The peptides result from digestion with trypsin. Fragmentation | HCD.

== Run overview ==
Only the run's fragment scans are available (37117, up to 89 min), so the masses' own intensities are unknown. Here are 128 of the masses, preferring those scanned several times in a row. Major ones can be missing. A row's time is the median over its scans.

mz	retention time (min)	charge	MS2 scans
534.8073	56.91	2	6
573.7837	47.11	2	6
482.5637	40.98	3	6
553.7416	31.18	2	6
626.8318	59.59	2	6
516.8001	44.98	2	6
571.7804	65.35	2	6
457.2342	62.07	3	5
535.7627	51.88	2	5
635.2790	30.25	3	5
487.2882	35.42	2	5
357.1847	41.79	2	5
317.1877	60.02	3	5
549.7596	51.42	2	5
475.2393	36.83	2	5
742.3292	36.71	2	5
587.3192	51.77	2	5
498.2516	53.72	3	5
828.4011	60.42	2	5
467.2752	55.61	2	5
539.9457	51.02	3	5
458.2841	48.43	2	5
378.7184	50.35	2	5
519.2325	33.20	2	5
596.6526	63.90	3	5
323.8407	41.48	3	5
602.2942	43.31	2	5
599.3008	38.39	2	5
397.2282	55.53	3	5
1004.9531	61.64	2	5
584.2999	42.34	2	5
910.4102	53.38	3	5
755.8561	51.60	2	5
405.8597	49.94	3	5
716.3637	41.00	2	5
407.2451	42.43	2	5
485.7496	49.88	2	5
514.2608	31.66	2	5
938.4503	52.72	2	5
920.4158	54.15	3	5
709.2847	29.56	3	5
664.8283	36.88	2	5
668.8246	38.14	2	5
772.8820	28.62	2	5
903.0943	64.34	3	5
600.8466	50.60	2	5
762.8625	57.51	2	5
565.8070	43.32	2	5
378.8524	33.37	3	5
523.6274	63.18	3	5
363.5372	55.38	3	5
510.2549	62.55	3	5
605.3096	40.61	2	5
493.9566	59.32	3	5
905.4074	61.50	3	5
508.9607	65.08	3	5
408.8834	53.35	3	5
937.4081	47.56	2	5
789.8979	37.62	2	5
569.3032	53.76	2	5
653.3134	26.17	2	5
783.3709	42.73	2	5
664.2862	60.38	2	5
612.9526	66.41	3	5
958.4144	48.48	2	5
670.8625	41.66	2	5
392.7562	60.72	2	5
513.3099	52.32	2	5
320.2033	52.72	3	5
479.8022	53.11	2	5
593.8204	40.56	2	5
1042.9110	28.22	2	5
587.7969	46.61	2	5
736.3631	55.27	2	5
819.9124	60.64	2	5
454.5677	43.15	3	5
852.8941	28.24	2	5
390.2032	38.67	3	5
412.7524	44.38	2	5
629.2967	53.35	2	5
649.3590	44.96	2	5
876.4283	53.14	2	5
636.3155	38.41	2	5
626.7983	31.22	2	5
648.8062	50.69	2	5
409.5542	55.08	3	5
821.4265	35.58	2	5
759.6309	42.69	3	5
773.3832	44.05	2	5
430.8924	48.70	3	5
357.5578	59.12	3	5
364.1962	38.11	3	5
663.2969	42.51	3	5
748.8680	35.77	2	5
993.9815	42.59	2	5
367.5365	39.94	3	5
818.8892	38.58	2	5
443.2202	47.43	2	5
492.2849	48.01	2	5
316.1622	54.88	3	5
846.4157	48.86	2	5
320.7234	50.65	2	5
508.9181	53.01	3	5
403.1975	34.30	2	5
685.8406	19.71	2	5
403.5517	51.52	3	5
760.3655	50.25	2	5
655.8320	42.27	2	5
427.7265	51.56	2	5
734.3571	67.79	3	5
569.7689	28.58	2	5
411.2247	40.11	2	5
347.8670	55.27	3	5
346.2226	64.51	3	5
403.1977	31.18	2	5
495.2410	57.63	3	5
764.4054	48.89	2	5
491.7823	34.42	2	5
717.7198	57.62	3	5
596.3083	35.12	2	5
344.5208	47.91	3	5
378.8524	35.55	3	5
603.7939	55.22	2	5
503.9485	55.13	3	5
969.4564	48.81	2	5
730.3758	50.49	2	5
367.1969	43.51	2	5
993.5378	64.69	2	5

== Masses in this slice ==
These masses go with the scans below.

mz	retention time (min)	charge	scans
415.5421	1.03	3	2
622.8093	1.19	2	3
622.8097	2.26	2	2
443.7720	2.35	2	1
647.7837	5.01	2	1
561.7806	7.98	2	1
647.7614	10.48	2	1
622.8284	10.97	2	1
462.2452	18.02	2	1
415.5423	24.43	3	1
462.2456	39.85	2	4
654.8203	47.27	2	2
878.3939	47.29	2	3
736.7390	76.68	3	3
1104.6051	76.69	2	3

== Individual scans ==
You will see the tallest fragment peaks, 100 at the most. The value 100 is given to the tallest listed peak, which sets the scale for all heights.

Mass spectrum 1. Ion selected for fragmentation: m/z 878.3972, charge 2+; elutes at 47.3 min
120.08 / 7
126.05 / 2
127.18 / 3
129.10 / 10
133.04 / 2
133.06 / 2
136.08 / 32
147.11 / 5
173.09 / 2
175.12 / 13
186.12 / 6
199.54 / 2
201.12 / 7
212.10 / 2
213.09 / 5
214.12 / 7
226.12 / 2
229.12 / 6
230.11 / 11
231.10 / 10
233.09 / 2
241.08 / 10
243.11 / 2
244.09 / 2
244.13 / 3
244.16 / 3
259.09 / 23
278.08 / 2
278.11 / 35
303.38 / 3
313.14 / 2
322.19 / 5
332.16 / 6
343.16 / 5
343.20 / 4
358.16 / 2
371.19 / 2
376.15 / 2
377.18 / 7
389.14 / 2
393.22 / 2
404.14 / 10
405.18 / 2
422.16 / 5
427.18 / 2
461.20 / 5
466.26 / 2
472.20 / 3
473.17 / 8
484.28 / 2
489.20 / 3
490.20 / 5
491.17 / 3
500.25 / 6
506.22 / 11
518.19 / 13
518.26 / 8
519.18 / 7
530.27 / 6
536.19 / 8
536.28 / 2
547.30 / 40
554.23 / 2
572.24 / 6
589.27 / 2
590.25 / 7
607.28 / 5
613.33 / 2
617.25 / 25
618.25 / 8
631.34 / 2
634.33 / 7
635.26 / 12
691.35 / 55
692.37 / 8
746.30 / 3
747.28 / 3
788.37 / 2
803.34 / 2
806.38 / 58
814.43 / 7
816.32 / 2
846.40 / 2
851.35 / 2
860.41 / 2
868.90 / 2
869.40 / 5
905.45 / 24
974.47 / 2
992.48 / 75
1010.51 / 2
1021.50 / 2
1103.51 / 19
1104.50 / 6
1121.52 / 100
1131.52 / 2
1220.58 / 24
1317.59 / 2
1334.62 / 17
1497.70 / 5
Match: EEYNVESVDGSPGAFR (high, 99%)
Labelled peaks: 175.12 -> y1 | 322.19 -> y2 | 393.22 -> y3 | 547.30 -> y5 | 634.33 -> y6 | 691.35 -> y7 | 806.38 -> y8 | 905.45 -> y9 | 992.48 -> y10 | 1121.52 -> y11 | 1220.58 -> y12 | 1334.62 -> y13 | 1497.70 -> y14 | 259.09 -> b2 | 422.16 -> b3 | 530.27 -> y5-17 | 788.37 -> y8-18 | 974.47 -> y10-18 | 1103.51 -> y11-18 | 1104.50 -> y11-17 | 241.08 -> b2-18 | 404.14 -> b3-18 | 518.19 -> b4-18 | 617.25 -> b5-18 | 746.30 -> b6-18 | 747.28 -> b6-17 | 231.10 -> a2 | 186.12 -> int NV-28 | 201.12 -> int VE-28 | 214.12 -> int NV | 226.12 -> int PGA | 229.12 -> int VE | 278.11 -> int YN | 343.16 -> int NVE | 377.18 -> int YNV | 506.22 -> int EYNV | 120.08 -> Imm-F | 136.08 -> Imm-Y

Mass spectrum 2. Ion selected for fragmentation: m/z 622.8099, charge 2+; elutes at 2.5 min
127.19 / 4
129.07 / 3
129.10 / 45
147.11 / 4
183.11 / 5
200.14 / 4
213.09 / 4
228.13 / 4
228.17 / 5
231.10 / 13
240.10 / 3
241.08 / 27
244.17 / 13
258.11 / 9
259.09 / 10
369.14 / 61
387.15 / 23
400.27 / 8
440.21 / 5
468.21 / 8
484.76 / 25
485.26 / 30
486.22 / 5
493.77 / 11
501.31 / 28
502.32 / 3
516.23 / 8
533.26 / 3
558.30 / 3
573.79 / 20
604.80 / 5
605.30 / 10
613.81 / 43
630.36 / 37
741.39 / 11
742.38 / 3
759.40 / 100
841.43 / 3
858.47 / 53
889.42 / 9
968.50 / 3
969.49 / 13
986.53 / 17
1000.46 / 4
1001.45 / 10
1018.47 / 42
Match: EEQVEETRPK (high, 99%)
Labelled peaks: 147.11 -> y1 | 244.17 -> y2 | 400.27 -> y3 | 501.31 -> y4 | 630.36 -> y5 | 759.40 -> y6 | 858.47 -> y7 | 986.53 -> y8 | 493.77 -> y8(2+) | 259.09 -> b2 | 387.15 -> b3 | 486.22 -> b4 | 1001.45 -> b8 | 129.10 -> y1-18 | 741.39 -> y6-18 | 742.38 -> y6-17 | 969.49 -> y8-17 | 484.76 -> y8-18(2+) | 485.26 -> y8-17(2+) | 241.08 -> b2-18 | 369.14 -> b3-18 | 468.21 -> b4-18 | 231.10 -> a2 | 613.81 -> prec-18(2+) | 200.14 -> int QV-28 | 228.13 -> int QV | 240.10 -> int EQ-18 | 258.11 -> int EQ

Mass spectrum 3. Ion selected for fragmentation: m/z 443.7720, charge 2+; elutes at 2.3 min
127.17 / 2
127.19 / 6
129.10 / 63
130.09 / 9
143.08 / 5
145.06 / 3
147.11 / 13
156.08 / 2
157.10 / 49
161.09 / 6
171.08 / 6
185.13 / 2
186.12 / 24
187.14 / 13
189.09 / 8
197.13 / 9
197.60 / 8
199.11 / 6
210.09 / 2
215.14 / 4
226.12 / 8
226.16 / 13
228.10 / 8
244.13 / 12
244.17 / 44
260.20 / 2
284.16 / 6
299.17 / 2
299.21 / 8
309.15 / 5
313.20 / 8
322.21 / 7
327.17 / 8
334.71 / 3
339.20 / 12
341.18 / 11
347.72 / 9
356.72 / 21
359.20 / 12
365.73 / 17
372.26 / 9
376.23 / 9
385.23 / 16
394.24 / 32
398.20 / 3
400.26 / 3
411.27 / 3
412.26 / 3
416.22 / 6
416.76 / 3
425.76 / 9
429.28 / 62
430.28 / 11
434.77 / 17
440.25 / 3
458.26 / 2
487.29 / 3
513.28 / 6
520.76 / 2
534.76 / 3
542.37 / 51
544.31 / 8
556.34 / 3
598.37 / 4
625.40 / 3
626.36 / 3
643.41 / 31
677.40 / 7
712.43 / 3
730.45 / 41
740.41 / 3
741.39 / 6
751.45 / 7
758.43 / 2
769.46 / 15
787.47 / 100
Match: VGSTLGKPK (high, 99%)
Labelled peaks: 147.11 -> y1 | 244.17 -> y2 | 372.26 -> y3 | 429.28 -> y4 | 542.37 -> y5 | 643.41 -> y6 | 322.21 -> y6(2+) | 730.45 -> y7 | 365.73 -> y7(2+) | 787.47 -> y8 | 394.24 -> y8(2+) | 157.10 -> b2 | 244.13 -> b3 | 458.26 -> b5 | 130.09 -> y1-17 | 226.16 -> y2-18 | 411.27 -> y4-18 | 412.26 -> y4-17 | 625.40 -> y6-18 | 313.20 -> y6-18(2+) | 356.72 -> y7-18(2+) | 769.46 -> y8-18 | 385.23 -> y8-18(2+) | 226.12 -> b3-18 | 327.17 -> b4-18 | 440.25 -> b5-18 | 129.10 -> a2 | 434.77 -> prec-18(2+) | 145.06 -> int GS | 161.09 -> int ST-28 | 171.08 -> int ST-18 | 186.12 -> int GK | 187.14 -> int TL-28 | 189.09 -> int ST | 197.13 -> int TL-18 | 215.14 -> int TL | 299.21 -> int LGK | 359.20 -> int GSTL | 400.26 -> int TLGK

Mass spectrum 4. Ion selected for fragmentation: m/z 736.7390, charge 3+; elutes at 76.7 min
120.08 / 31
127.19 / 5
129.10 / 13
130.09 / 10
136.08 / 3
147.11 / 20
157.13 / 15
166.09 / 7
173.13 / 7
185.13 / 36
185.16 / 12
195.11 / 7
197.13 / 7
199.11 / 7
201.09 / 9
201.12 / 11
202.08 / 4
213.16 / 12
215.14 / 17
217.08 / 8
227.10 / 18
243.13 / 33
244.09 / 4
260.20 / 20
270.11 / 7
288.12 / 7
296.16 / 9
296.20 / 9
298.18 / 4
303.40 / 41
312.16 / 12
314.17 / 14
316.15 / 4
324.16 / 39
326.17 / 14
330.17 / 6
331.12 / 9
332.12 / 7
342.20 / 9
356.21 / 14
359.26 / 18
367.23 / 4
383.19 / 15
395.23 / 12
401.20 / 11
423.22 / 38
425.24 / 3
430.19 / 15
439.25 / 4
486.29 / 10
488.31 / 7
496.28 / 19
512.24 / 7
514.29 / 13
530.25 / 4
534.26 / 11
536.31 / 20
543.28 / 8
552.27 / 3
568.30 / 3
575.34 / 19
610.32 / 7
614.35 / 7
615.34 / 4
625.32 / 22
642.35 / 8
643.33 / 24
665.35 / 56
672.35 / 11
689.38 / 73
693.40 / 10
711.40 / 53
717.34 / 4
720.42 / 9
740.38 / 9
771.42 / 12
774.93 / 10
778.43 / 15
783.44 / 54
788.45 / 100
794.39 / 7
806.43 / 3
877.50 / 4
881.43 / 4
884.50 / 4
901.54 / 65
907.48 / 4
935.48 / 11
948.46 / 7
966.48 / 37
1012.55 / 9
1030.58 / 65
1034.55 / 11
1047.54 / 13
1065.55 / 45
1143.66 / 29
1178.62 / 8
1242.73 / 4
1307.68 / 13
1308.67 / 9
Match: LAESIEPPEVLEIVNSEVLK (high, 99%)
Labelled peaks: 147.11 -> y1 | 260.20 -> y2 | 359.26 -> y3 | 488.31 -> y4 | 575.34 -> y5 | 689.38 -> y6 | 788.45 -> y7 | 901.54 -> y8 | 1030.58 -> y9 | 1143.66 -> y10 | 1242.73 -> y11 | 783.44 -> y14(2+) | 185.13 -> b2 | 314.17 -> b3 | 401.20 -> b4 | 514.29 -> b5 | 643.33 -> b6 | 740.38 -> b7 | 966.48 -> b9 | 1065.55 -> b10 | 1307.68 -> b12 | 129.10 -> y1-18 | 130.09 -> y1-17 | 771.42 -> y7-17 | 774.93 -> y14-17(2+) | 296.16 -> b3-18 | 383.19 -> b4-18 | 496.28 -> b5-18 | 625.32 -> b6-18 | 948.46 -> b9-18 | 1047.54 -> b10-18 | 157.13 -> a2 | 173.13 -> int SI-28 | 185.16 -> int VL-28 | 195.11 -> int PP | 199.11 -> int EP-28 | 201.09 -> int AE | 201.12 -> int SI | 202.08 -> int NS | 213.16 -> int VL | 215.14 -> int IE-28 | 217.08 -> int ES | 227.10 -> int EP | 243.13 -> int IE | 270.11 -> int AES-18 | 288.12 -> int AES | 312.16 -> int ESI-18 | 316.15 -> int SEV | 324.16 -> int EPP | 326.17 -> int PEV | 330.17 -> int ESI | 331.12 -> int NSE | 342.20 -> int EVL | 423.22 -> int PPEV | 430.19 -> int VNSE | 439.25 -> int PEVL | 536.31 -> int PPEVL | 568.30 -> int PEVLE | 665.35 -> int PPEVLE

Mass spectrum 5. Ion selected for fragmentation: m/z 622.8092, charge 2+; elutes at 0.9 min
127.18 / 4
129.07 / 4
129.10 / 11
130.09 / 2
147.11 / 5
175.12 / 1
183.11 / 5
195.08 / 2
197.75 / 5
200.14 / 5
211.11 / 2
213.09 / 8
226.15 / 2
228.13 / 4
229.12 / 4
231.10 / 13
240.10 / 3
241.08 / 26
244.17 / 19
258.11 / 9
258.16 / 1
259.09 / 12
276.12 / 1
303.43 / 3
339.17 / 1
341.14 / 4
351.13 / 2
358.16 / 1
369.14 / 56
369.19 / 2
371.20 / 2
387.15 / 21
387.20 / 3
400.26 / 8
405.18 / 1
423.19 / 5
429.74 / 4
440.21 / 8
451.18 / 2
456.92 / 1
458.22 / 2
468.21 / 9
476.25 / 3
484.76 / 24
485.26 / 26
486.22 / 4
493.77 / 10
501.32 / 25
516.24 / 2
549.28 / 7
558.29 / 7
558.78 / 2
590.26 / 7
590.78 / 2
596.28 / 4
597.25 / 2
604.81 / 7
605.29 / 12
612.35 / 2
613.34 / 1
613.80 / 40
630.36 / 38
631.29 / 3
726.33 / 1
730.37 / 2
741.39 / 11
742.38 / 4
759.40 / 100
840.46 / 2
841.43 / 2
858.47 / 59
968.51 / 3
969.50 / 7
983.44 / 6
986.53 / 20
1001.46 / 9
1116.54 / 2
The same precursor as scan 2, but 2 min earlier. Shared peaks include scan 2's y2, y3, y4, y5, y6, y7, y8 and y8(2+).
Match: EEQVEETRPK (high, 99%)
Labelled peaks: 147.11 -> y1 | 244.17 -> y2 | 400.26 -> y3 | 501.32 -> y4 | 630.36 -> y5 | 759.40 -> y6 | 858.47 -> y7 | 429.74 -> y7(2+) | 986.53 -> y8 | 493.77 -> y8(2+) | 558.29 -> y9(2+) | 259.09 -> b2 | 387.15 -> b3 | 486.22 -> b4 | 1001.46 -> b8 | 129.10 -> y1-18 | 130.09 -> y1-17 | 226.15 -> y2-18 | 612.35 -> y5-18 | 613.34 -> y5-17 | 741.39 -> y6-18 | 371.20 -> y6-18(2+) | 840.46 -> y7-18 | 841.43 -> y7-17 | 968.51 -> y8-18 | 969.50 -> y8-17 | 484.76 -> y8-18(2+) | 485.26 -> y8-17(2+) | 549.28 -> y9-18(2+) | 241.08 -> b2-18 | 369.14 -> b3-18 | 468.21 -> b4-18 | 597.25 -> b5-18 | 983.44 -> b8-18 | 231.10 -> a2 | 458.22 -> a4 | 613.80 -> prec-18(2+) | 200.14 -> int QV-28 | 211.11 -> int VE-18 | 228.13 -> int QV | 229.12 -> int VE | 240.10 -> int EQ-18 | 258.11 -> int EQ | 258.16 -> int TR | 358.16 -> int VEE | 387.20 -> int ETR | 516.24 -> int EETR

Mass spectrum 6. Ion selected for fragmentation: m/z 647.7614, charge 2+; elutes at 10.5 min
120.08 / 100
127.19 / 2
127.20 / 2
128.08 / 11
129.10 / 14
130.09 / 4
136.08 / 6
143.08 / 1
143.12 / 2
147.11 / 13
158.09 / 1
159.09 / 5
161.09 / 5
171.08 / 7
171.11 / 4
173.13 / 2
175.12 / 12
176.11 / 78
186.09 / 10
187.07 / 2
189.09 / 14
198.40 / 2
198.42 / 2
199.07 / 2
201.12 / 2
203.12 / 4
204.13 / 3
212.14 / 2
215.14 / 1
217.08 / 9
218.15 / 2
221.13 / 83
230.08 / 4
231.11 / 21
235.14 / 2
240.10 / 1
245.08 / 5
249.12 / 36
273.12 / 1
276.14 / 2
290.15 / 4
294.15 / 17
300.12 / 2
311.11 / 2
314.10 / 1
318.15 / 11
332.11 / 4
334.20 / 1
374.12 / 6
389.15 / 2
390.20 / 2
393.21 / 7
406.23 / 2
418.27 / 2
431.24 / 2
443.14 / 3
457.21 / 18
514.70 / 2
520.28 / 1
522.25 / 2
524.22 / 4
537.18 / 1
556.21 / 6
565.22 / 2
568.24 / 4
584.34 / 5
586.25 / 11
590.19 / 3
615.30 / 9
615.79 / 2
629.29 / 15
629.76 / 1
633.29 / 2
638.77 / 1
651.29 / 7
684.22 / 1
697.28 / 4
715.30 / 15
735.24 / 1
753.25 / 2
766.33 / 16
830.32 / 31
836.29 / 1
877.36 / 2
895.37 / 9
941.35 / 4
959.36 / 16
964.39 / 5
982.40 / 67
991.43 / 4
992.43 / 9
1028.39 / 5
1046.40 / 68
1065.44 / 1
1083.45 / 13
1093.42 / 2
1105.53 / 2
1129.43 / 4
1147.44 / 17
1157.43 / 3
Match: FTSEDEEYM[Oxidation]K (high, 99%)
Labelled peaks: 147.11 -> y1 | 294.15 -> y2 | 457.21 -> y3 | 586.25 -> y4 | 715.30 -> y5 | 830.32 -> y6 | 959.36 -> y7 | 1046.40 -> y8 | 1147.44 -> y9 | 249.12 -> b2 | 129.10 -> y1-18 | 130.09 -> y1-17 | 276.14 -> y2-18 | 393.21 -> y3-64 | 522.25 -> y4-64 | 568.24 -> y4-18 | 651.29 -> y5-64 | 697.28 -> y5-18 | 766.33 -> y6-64 | 895.37 -> y7-64 | 941.35 -> y7-18 | 982.40 -> y8-64 | 1028.39 -> y8-18 | 514.70 -> y8-18(2+) | 1083.45 -> y9-64 | 1129.43 -> y9-18 | 565.22 -> y9-18(2+) | 231.11 -> b2-18 | 318.15 -> b3-18 | 221.13 -> a2 | 161.09 -> int TS-28 | 171.08 -> int TS-18 | 189.09 -> int TS | 199.07 -> int SE-18 | 217.08 -> int SE | 245.08 -> int ED | 311.11 -> int YM[Oxidation] | 314.10 -> int SED-18 | 332.11 -> int SED | 374.12 -> int EDE | 537.18 -> int DEEY | 120.08 -> Imm-F | 136.08 -> Imm-Y

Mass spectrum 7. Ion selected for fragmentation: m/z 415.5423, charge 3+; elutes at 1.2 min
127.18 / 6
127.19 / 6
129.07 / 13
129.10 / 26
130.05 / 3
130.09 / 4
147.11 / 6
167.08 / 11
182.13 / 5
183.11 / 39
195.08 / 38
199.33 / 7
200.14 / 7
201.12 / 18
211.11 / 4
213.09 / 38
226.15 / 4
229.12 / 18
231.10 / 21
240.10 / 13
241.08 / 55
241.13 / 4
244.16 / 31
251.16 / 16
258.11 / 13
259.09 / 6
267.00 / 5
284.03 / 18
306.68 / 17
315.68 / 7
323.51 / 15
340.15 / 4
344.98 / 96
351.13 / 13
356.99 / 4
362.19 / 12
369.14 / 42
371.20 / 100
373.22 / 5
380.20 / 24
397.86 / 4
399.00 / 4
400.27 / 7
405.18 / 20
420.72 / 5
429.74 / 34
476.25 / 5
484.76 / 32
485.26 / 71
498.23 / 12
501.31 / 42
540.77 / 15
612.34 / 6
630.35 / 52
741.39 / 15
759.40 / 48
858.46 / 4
The same neutral mass as scan 2, in a different charge state. The peaks in common include scan 2's b2, y1, y2, y3, y4, y5, y6 and y7.
Match: EEQVEETRPK (high, 99%)
Labelled peaks: 147.11 -> y1 | 244.16 -> y2 | 400.27 -> y3 | 501.31 -> y4 | 251.16 -> y4(2+) | 630.35 -> y5 | 315.68 -> y5(2+) | 759.40 -> y6 | 380.20 -> y6(2+) | 858.46 -> y7 | 429.74 -> y7(2+) | 259.09 -> b2 | 129.10 -> y1-18 | 130.09 -> y1-17 | 226.15 -> y2-18 | 612.34 -> y5-18 | 306.68 -> y5-18(2+) | 741.39 -> y6-18 | 371.20 -> y6-18(2+) | 484.76 -> y8-18(2+) | 485.26 -> y8-17(2+) | 241.08 -> b2-18 | 369.14 -> b3-18 | 231.10 -> a2 | 201.12 -> int VE-28 | 211.11 -> int VE-18 | 229.12 -> int VE | 240.10 -> int EQ-18 | 258.11 -> int EQ

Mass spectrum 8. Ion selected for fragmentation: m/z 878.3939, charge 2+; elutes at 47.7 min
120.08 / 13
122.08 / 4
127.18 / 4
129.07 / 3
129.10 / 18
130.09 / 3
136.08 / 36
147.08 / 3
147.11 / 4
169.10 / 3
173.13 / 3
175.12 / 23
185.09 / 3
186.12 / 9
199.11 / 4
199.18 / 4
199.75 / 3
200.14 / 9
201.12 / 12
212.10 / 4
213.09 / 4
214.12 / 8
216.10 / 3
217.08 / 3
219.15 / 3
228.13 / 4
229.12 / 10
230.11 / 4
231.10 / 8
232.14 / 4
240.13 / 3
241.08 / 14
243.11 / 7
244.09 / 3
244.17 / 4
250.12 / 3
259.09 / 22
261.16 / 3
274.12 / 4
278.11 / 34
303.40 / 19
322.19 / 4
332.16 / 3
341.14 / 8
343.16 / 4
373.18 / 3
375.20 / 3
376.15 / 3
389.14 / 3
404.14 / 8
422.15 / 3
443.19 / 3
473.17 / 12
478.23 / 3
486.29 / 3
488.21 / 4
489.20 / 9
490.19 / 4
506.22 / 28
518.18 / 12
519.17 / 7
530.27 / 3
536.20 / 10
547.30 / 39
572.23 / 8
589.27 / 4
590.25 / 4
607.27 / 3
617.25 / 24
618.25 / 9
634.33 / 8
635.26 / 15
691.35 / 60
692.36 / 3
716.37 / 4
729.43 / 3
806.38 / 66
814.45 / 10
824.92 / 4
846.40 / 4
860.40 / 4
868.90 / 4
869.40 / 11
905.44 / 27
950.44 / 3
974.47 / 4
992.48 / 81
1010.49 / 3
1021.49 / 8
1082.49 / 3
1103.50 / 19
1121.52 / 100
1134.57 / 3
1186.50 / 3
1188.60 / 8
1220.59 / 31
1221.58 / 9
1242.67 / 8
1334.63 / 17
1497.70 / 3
The same precursor as scan 1 and at about the same time. The peaks in common include scan 1's y7, y8, y9, y10, y11, y12, y13 and y14.
Match: EEYNVESVDGSPGAFR (high, 99%)
Labelled peaks: 175.12 -> y1 | 322.19 -> y2 | 547.30 -> y5 | 634.33 -> y6 | 691.35 -> y7 | 806.38 -> y8 | 905.44 -> y9 | 992.48 -> y10 | 1121.52 -> y11 | 1220.59 -> y12 | 1334.63 -> y13 | 1497.70 -> y14 | 259.09 -> b2 | 422.15 -> b3 | 536.20 -> b4 | 635.26 -> b5 | 530.27 -> y5-17 | 974.47 -> y10-18 | 1103.50 -> y11-18 | 241.08 -> b2-18 | 404.14 -> b3-18 | 518.18 -> b4-18 | 519.17 -> b4-17 | 617.25 -> b5-18 | 231.10 -> a2 | 607.27 -> a5 | 129.07 -> int GA | 185.09 -> int SP | 186.12 -> int NV-28 | 201.12 -> int VE-28 | 214.12 -> int NV | 217.08 -> int ES | 229.12 -> int VE | 250.12 -> int YN-28 | 278.11 -> int YN | 343.16 -> int NVE | 373.18 -> int PGAF | 506.22 -> int EYNV | 120.08 -> Imm-F | 136.08 -> Imm-Y

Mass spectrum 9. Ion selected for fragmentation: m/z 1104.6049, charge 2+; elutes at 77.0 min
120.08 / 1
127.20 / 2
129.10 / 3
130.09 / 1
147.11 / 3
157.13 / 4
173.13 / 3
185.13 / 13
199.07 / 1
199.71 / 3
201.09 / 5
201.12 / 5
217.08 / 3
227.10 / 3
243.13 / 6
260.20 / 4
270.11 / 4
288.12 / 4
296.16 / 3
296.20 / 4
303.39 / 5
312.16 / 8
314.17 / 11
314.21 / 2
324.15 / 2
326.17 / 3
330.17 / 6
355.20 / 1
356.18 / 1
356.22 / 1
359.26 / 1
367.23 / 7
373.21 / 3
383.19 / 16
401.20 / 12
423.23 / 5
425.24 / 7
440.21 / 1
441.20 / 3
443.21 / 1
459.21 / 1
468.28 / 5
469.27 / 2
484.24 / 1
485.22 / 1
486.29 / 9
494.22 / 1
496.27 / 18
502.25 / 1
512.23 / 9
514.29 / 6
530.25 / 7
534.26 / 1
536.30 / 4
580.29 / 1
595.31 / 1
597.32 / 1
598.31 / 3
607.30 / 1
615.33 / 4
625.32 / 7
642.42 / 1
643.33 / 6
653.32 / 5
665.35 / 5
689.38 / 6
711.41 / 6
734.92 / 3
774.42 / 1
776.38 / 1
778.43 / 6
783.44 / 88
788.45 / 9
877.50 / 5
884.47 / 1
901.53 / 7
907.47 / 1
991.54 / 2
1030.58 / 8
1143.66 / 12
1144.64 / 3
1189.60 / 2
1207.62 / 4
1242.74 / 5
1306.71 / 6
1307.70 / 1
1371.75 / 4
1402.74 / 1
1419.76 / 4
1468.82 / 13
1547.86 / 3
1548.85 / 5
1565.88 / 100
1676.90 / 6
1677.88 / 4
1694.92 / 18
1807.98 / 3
The same neutral mass as scan 4, in a different charge state and at about the same time. Shared peaks include that scan's y3, y6, y7, y8, y9, y10, y11 and y14(2+).
Match: LAESIEPPEVLEIVNSEVLK (high, 99%)
Labelled peaks: 147.11 -> y1 | 260.20 -> y2 | 359.26 -> y3 | 689.38 -> y6 | 788.45 -> y7 | 901.53 -> y8 | 1030.58 -> y9 | 1143.66 -> y10 | 1242.74 -> y11 | 1468.82 -> y13 | 734.92 -> y13(2+) | 1565.88 -> y14 | 783.44 -> y14(2+) | 1694.92 -> y15 | 1807.98 -> y16 | 185.13 -> b2 | 314.17 -> b3 | 401.20 -> b4 | 514.29 -> b5 | 643.33 -> b6 | 129.10 -> y1-18 | 130.09 -> y1-17 | 1547.86 -> y14-18 | 1548.85 -> y14-17 | 1676.90 -> y15-18 | 1677.88 -> y15-17 | 296.16 -> b3-18 | 383.19 -> b4-18 | 496.27 -> b5-18 | 625.32 -> b6-18 | 1402.74 -> b13-18 | 157.13 -> a2 | 373.21 -> a4 | 486.29 -> a5 | 615.33 -> a6 | 173.13 -> int SI-28 | 199.07 -> int ES-18 | 201.09 -> int AE | 201.12 -> int SI | 217.08 -> int ES | 227.10 -> int EP | 243.13 -> int IE | 270.11 -> int AES-18 | 288.12 -> int AES | 312.16 -> int ESI-18 | 324.15 -> int EPP | 326.17 -> int PEV | 330.17 -> int ESI | 423.23 -> int PPEV | 459.21 -> int ESIE | 536.30 -> int PPEVL | 665.35 -> int PPEVLE

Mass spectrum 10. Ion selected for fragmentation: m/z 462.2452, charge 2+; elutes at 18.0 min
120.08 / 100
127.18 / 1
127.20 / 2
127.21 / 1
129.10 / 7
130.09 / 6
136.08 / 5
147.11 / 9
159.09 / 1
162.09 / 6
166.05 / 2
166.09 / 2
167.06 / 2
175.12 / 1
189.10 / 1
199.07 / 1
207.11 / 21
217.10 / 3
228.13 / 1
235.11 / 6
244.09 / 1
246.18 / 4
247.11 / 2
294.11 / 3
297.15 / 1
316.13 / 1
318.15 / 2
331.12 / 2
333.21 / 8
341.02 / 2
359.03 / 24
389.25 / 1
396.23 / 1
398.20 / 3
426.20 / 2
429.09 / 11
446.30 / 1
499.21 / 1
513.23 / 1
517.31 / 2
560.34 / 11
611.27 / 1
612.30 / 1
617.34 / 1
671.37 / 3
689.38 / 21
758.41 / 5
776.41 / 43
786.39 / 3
Match: FSENLSVK (high, 99%)
Labelled peaks: 147.11 -> y1 | 246.18 -> y2 | 333.21 -> y3 | 446.30 -> y4 | 560.34 -> y5 | 689.38 -> y6 | 776.41 -> y7 | 235.11 -> b2 | 129.10 -> y1-18 | 130.09 -> y1-17 | 671.37 -> y6-18 | 758.41 -> y7-18 | 217.10 -> b2-18 | 207.11 -> a2 | 228.13 -> int NL | 244.09 -> int EN | 331.12 -> int SEN | 120.08 -> Imm-F

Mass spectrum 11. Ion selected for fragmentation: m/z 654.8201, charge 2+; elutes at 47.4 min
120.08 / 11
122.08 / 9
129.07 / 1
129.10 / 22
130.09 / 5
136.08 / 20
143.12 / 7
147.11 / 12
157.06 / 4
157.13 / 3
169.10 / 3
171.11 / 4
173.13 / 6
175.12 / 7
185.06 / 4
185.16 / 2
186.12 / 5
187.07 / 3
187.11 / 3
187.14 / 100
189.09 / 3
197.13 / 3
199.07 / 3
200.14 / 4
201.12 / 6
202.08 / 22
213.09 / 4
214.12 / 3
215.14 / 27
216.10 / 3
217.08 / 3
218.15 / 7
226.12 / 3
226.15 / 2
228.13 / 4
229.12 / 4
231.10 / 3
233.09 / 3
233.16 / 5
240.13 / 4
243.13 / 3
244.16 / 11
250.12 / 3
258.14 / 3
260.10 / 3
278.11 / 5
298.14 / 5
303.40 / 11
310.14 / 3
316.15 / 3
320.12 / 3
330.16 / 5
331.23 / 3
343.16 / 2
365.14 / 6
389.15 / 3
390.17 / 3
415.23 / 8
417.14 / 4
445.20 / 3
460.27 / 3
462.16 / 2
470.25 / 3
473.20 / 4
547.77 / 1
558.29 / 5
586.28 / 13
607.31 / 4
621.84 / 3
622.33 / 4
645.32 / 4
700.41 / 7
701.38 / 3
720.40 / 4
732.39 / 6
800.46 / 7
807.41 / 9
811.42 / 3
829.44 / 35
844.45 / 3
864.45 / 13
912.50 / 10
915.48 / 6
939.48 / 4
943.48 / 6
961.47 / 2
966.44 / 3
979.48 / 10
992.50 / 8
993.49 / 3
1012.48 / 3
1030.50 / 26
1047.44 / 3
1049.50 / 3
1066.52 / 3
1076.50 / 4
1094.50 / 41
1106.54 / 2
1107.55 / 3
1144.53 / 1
Match: TLDDGSLM[Oxidation]EIAK (high, 99%)
Labelled peaks: 147.11 -> y1 | 218.15 -> y2 | 331.23 -> y3 | 460.27 -> y4 | 607.31 -> y5 | 864.45 -> y8 | 979.48 -> y9 | 1094.50 -> y10 | 215.14 -> b2 | 330.16 -> b3 | 445.20 -> b4 | 129.10 -> y1-18 | 130.09 -> y1-17 | 200.14 -> y2-18 | 201.12 -> y2-17 | 915.48 -> y9-64 | 961.47 -> y9-18 | 1030.50 -> y10-64 | 197.13 -> b2-18 | 187.14 -> a2 | 240.13 -> int GSL-18 | 258.14 -> int GSL | 390.17 -> int LM[Oxidation]E

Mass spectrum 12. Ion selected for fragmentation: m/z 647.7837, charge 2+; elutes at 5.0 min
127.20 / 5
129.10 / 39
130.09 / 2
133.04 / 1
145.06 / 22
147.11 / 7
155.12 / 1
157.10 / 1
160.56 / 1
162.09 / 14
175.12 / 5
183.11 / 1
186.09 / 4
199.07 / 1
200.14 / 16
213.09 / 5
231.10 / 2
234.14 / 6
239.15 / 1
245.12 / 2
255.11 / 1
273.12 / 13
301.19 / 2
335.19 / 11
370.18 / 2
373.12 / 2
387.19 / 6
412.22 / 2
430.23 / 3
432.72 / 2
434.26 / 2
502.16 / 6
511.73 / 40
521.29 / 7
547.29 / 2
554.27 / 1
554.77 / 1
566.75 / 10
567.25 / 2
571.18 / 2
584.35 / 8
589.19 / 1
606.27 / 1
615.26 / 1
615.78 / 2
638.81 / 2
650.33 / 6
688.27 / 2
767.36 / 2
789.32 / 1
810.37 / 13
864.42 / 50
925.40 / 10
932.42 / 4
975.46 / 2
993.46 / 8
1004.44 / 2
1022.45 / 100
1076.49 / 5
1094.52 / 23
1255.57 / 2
Match: SGQPDC[Carbamidomethyl]ESVTSK (high, 99%)
Labelled peaks: 147.11 -> y1 | 234.14 -> y2 | 335.19 -> y3 | 434.26 -> y4 | 521.29 -> y5 | 650.33 -> y6 | 810.37 -> y7 | 925.40 -> y8 | 1022.45 -> y9 | 511.73 -> y9(2+) | 145.06 -> b2 | 273.12 -> b3 | 370.18 -> b4 | 129.10 -> y1-18 | 130.09 -> y1-17 | 1004.44 -> y9-18 | 566.75 -> y10-18(2+) | 567.25 -> y10-17(2+) | 255.11 -> b3-18 | 245.12 -> a3 | 186.09 -> int GQ | 213.09 -> int PD | 373.12 -> int PDC[Carbamidomethyl] | 502.16 -> int PDC[Carbamidomethyl]E | 589.19 -> int PDC[Carbamidomethyl]ES | 133.04 -> Imm-C(cam)
Further peaks fit a co-eluting peptide: AKTEPGYGESVR [z=2] - 175.12 -> y1 | 200.14 -> b2 | 301.19 -> b3 | 430.23 -> b4 | 547.29 -> y5 | 864.42 -> y8 | 993.46 -> y9 | 1094.52 -> y10

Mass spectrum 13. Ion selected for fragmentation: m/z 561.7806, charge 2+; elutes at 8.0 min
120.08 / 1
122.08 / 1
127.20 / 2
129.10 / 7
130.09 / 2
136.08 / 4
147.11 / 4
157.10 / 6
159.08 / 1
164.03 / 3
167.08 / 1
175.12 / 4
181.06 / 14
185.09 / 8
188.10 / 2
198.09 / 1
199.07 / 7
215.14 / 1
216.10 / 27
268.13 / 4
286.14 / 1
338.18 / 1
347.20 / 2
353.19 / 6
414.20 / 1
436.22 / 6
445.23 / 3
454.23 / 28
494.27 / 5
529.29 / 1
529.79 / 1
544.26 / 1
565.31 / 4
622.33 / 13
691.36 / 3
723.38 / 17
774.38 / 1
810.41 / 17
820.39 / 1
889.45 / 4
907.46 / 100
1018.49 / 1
Match: SQPSTGAGVYR (high, 99%)
Labelled peaks: 175.12 -> y1 | 338.18 -> y2 | 494.27 -> y4 | 565.31 -> y5 | 622.33 -> y6 | 723.38 -> y7 | 810.41 -> y8 | 907.46 -> y9 | 454.23 -> y9(2+) | 216.10 -> b2 | 353.19 -> y7-18(2+) | 889.45 -> y9-18 | 445.23 -> y9-18(2+) | 1018.49 -> y10-17 | 198.09 -> b2-18 | 199.07 -> b2-17 | 188.10 -> a2 | 129.10 -> int GV-28 | 157.10 -> int GV | 159.08 -> int TG | 167.08 -> int PS-18 | 185.09 -> int PS | 268.13 -> int PST-18 | 286.14 -> int PST | 414.20 -> int QPST | 136.08 -> Imm-Y

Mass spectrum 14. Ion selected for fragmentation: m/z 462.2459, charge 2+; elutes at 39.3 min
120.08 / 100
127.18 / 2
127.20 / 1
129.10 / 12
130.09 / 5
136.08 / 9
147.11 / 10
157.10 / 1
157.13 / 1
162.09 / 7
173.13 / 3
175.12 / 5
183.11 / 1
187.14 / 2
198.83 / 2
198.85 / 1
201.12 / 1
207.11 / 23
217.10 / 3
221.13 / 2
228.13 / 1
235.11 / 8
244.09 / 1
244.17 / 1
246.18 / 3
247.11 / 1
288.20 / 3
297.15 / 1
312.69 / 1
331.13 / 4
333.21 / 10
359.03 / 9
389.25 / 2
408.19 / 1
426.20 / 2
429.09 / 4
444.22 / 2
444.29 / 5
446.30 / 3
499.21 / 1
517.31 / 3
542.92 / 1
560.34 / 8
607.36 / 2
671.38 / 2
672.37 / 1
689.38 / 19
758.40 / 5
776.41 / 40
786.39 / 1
The same precursor as scan 10, but 21 min later. The peaks in common include that scan's b2, y1, y2, y3, y4, y5, y6 and y7.
Match: FSENLSVK (high, 99%)
Labelled peaks: 147.11 -> y1 | 246.18 -> y2 | 333.21 -> y3 | 446.30 -> y4 | 560.34 -> y5 | 689.38 -> y6 | 776.41 -> y7 | 235.11 -> b2 | 129.10 -> y1-18 | 130.09 -> y1-17 | 671.38 -> y6-18 | 758.40 -> y7-18 | 217.10 -> b2-18 | 207.11 -> a2 | 173.13 -> int LS-28 | 183.11 -> int LS-18 | 201.12 -> int LS | 228.13 -> int NL | 244.09 -> int EN | 331.13 -> int SEN | 120.08 -> Imm-F

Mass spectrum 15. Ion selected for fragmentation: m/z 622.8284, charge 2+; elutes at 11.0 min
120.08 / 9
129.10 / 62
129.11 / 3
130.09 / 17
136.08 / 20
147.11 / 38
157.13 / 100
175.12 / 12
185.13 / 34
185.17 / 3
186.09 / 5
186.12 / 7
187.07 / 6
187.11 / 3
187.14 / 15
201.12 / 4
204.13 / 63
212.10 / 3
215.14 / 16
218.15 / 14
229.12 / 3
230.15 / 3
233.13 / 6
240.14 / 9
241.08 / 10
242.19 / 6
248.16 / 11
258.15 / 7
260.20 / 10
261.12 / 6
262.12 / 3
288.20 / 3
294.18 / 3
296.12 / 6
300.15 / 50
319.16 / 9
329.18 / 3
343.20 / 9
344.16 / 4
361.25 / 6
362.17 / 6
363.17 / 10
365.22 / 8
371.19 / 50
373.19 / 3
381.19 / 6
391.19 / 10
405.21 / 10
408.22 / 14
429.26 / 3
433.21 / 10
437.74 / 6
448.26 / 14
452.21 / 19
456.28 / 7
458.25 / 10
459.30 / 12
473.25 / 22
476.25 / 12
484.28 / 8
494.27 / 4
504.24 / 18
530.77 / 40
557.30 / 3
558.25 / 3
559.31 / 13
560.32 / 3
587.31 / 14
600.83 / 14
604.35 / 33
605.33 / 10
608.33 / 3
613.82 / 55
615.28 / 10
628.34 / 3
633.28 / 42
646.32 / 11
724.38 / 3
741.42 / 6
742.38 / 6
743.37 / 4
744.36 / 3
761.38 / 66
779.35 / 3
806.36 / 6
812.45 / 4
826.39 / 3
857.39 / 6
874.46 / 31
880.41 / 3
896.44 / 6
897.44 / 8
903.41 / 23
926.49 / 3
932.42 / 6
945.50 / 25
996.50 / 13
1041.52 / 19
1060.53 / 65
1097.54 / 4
Match: AIDALKEANDGK (high, 99%)
Labelled peaks: 147.11 -> y1 | 204.13 -> y2 | 319.16 -> y3 | 433.21 -> y4 | 504.24 -> y5 | 633.28 -> y6 | 761.38 -> y7 | 381.19 -> y7(2+) | 874.46 -> y8 | 437.74 -> y8(2+) | 945.50 -> y9 | 473.25 -> y9(2+) | 1060.53 -> y10 | 530.77 -> y10(2+) | 587.31 -> y11(2+) | 185.13 -> b2 | 300.15 -> b3 | 371.19 -> b4 | 484.28 -> b5 | 741.42 -> b7 | 812.45 -> b8 | 926.49 -> b9 | 1041.52 -> b10 | 129.10 -> y1-18 | 130.09 -> y1-17 | 186.12 -> y2-18 | 187.11 -> y2-17 | 615.28 -> y6-18 | 743.37 -> y7-18 | 744.36 -> y7-17 | 157.13 -> a2 | 343.20 -> a4 | 456.28 -> a5 | 613.82 -> prec-18(2+) | 186.09 -> int AN | 187.07 -> int DA | 201.12 -> int ID-28 | 229.12 -> int ID | 230.15 -> int KE-28 | 240.14 -> int KE-18 | 242.19 -> int LK | 258.15 -> int KE | 329.18 -> int KEA

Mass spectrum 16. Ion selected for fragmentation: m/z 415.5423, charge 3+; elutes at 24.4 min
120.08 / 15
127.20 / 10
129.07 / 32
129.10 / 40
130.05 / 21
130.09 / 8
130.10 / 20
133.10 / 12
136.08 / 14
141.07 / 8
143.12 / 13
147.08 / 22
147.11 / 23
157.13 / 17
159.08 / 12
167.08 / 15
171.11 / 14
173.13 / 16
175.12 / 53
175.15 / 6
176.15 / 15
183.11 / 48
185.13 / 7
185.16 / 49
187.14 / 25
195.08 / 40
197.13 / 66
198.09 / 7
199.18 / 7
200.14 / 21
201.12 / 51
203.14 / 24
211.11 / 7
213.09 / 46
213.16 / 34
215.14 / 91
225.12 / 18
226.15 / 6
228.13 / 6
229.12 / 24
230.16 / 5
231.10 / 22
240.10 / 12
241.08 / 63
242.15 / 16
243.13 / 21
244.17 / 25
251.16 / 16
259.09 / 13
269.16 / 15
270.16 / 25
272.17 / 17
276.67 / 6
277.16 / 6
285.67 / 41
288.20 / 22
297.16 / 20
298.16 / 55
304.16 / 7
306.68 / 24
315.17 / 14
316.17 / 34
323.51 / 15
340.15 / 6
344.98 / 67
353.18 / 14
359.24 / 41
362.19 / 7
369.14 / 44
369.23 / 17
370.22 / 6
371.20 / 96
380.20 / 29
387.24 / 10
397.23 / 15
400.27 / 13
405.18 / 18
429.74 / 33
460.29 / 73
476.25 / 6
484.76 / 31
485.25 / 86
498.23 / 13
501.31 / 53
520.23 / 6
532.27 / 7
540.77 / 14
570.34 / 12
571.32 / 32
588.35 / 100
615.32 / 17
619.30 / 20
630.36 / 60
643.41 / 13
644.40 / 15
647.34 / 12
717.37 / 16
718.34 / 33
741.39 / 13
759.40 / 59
The same precursor as scan 7, but 23 min later. The peaks in common include that scan's y2, y3, y4, y4(2+), y5, y6, y6(2+) and y7(2+).
Match: EEQVEETRPK (high, 99%)
Labelled peaks: 147.11 -> y1 | 244.17 -> y2 | 400.27 -> y3 | 501.31 -> y4 | 251.16 -> y4(2+) | 630.36 -> y5 | 759.40 -> y6 | 380.20 -> y6(2+) | 429.74 -> y7(2+) | 259.09 -> b2 | 129.10 -> y1-18 | 130.09 -> y1-17 | 226.15 -> y2-18 | 306.68 -> y5-18(2+) | 741.39 -> y6-18 | 371.20 -> y6-18(2+) | 484.76 -> y8-18(2+) | 485.25 -> y8-17(2+) | 241.08 -> b2-18 | 369.14 -> b3-18 | 231.10 -> a2

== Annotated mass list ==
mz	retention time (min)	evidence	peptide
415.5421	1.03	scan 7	EEQVEETRPK
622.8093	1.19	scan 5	EEQVEETRPK
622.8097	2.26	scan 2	EEQVEETRPK
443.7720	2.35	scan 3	VGSTLGKPK
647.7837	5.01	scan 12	SGQPDC[Carbamidomethyl]ESVTSK
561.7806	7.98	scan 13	SQPSTGAGVYR
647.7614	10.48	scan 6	FTSEDEEYM[Oxidation]K
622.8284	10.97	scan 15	AIDALKEANDGK
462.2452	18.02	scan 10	FSENLSVK
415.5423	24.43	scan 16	EEQVEETRPK
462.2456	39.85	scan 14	FSENLSVK
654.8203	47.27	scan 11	TLDDGSLM[Oxidation]EIAK
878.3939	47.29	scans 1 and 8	EEYNVESVDGSPGAFR
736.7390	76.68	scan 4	LAESIEPPEVLEIVNSEVLK
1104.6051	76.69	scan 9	LAESIEPPEVLEIVNSEVLK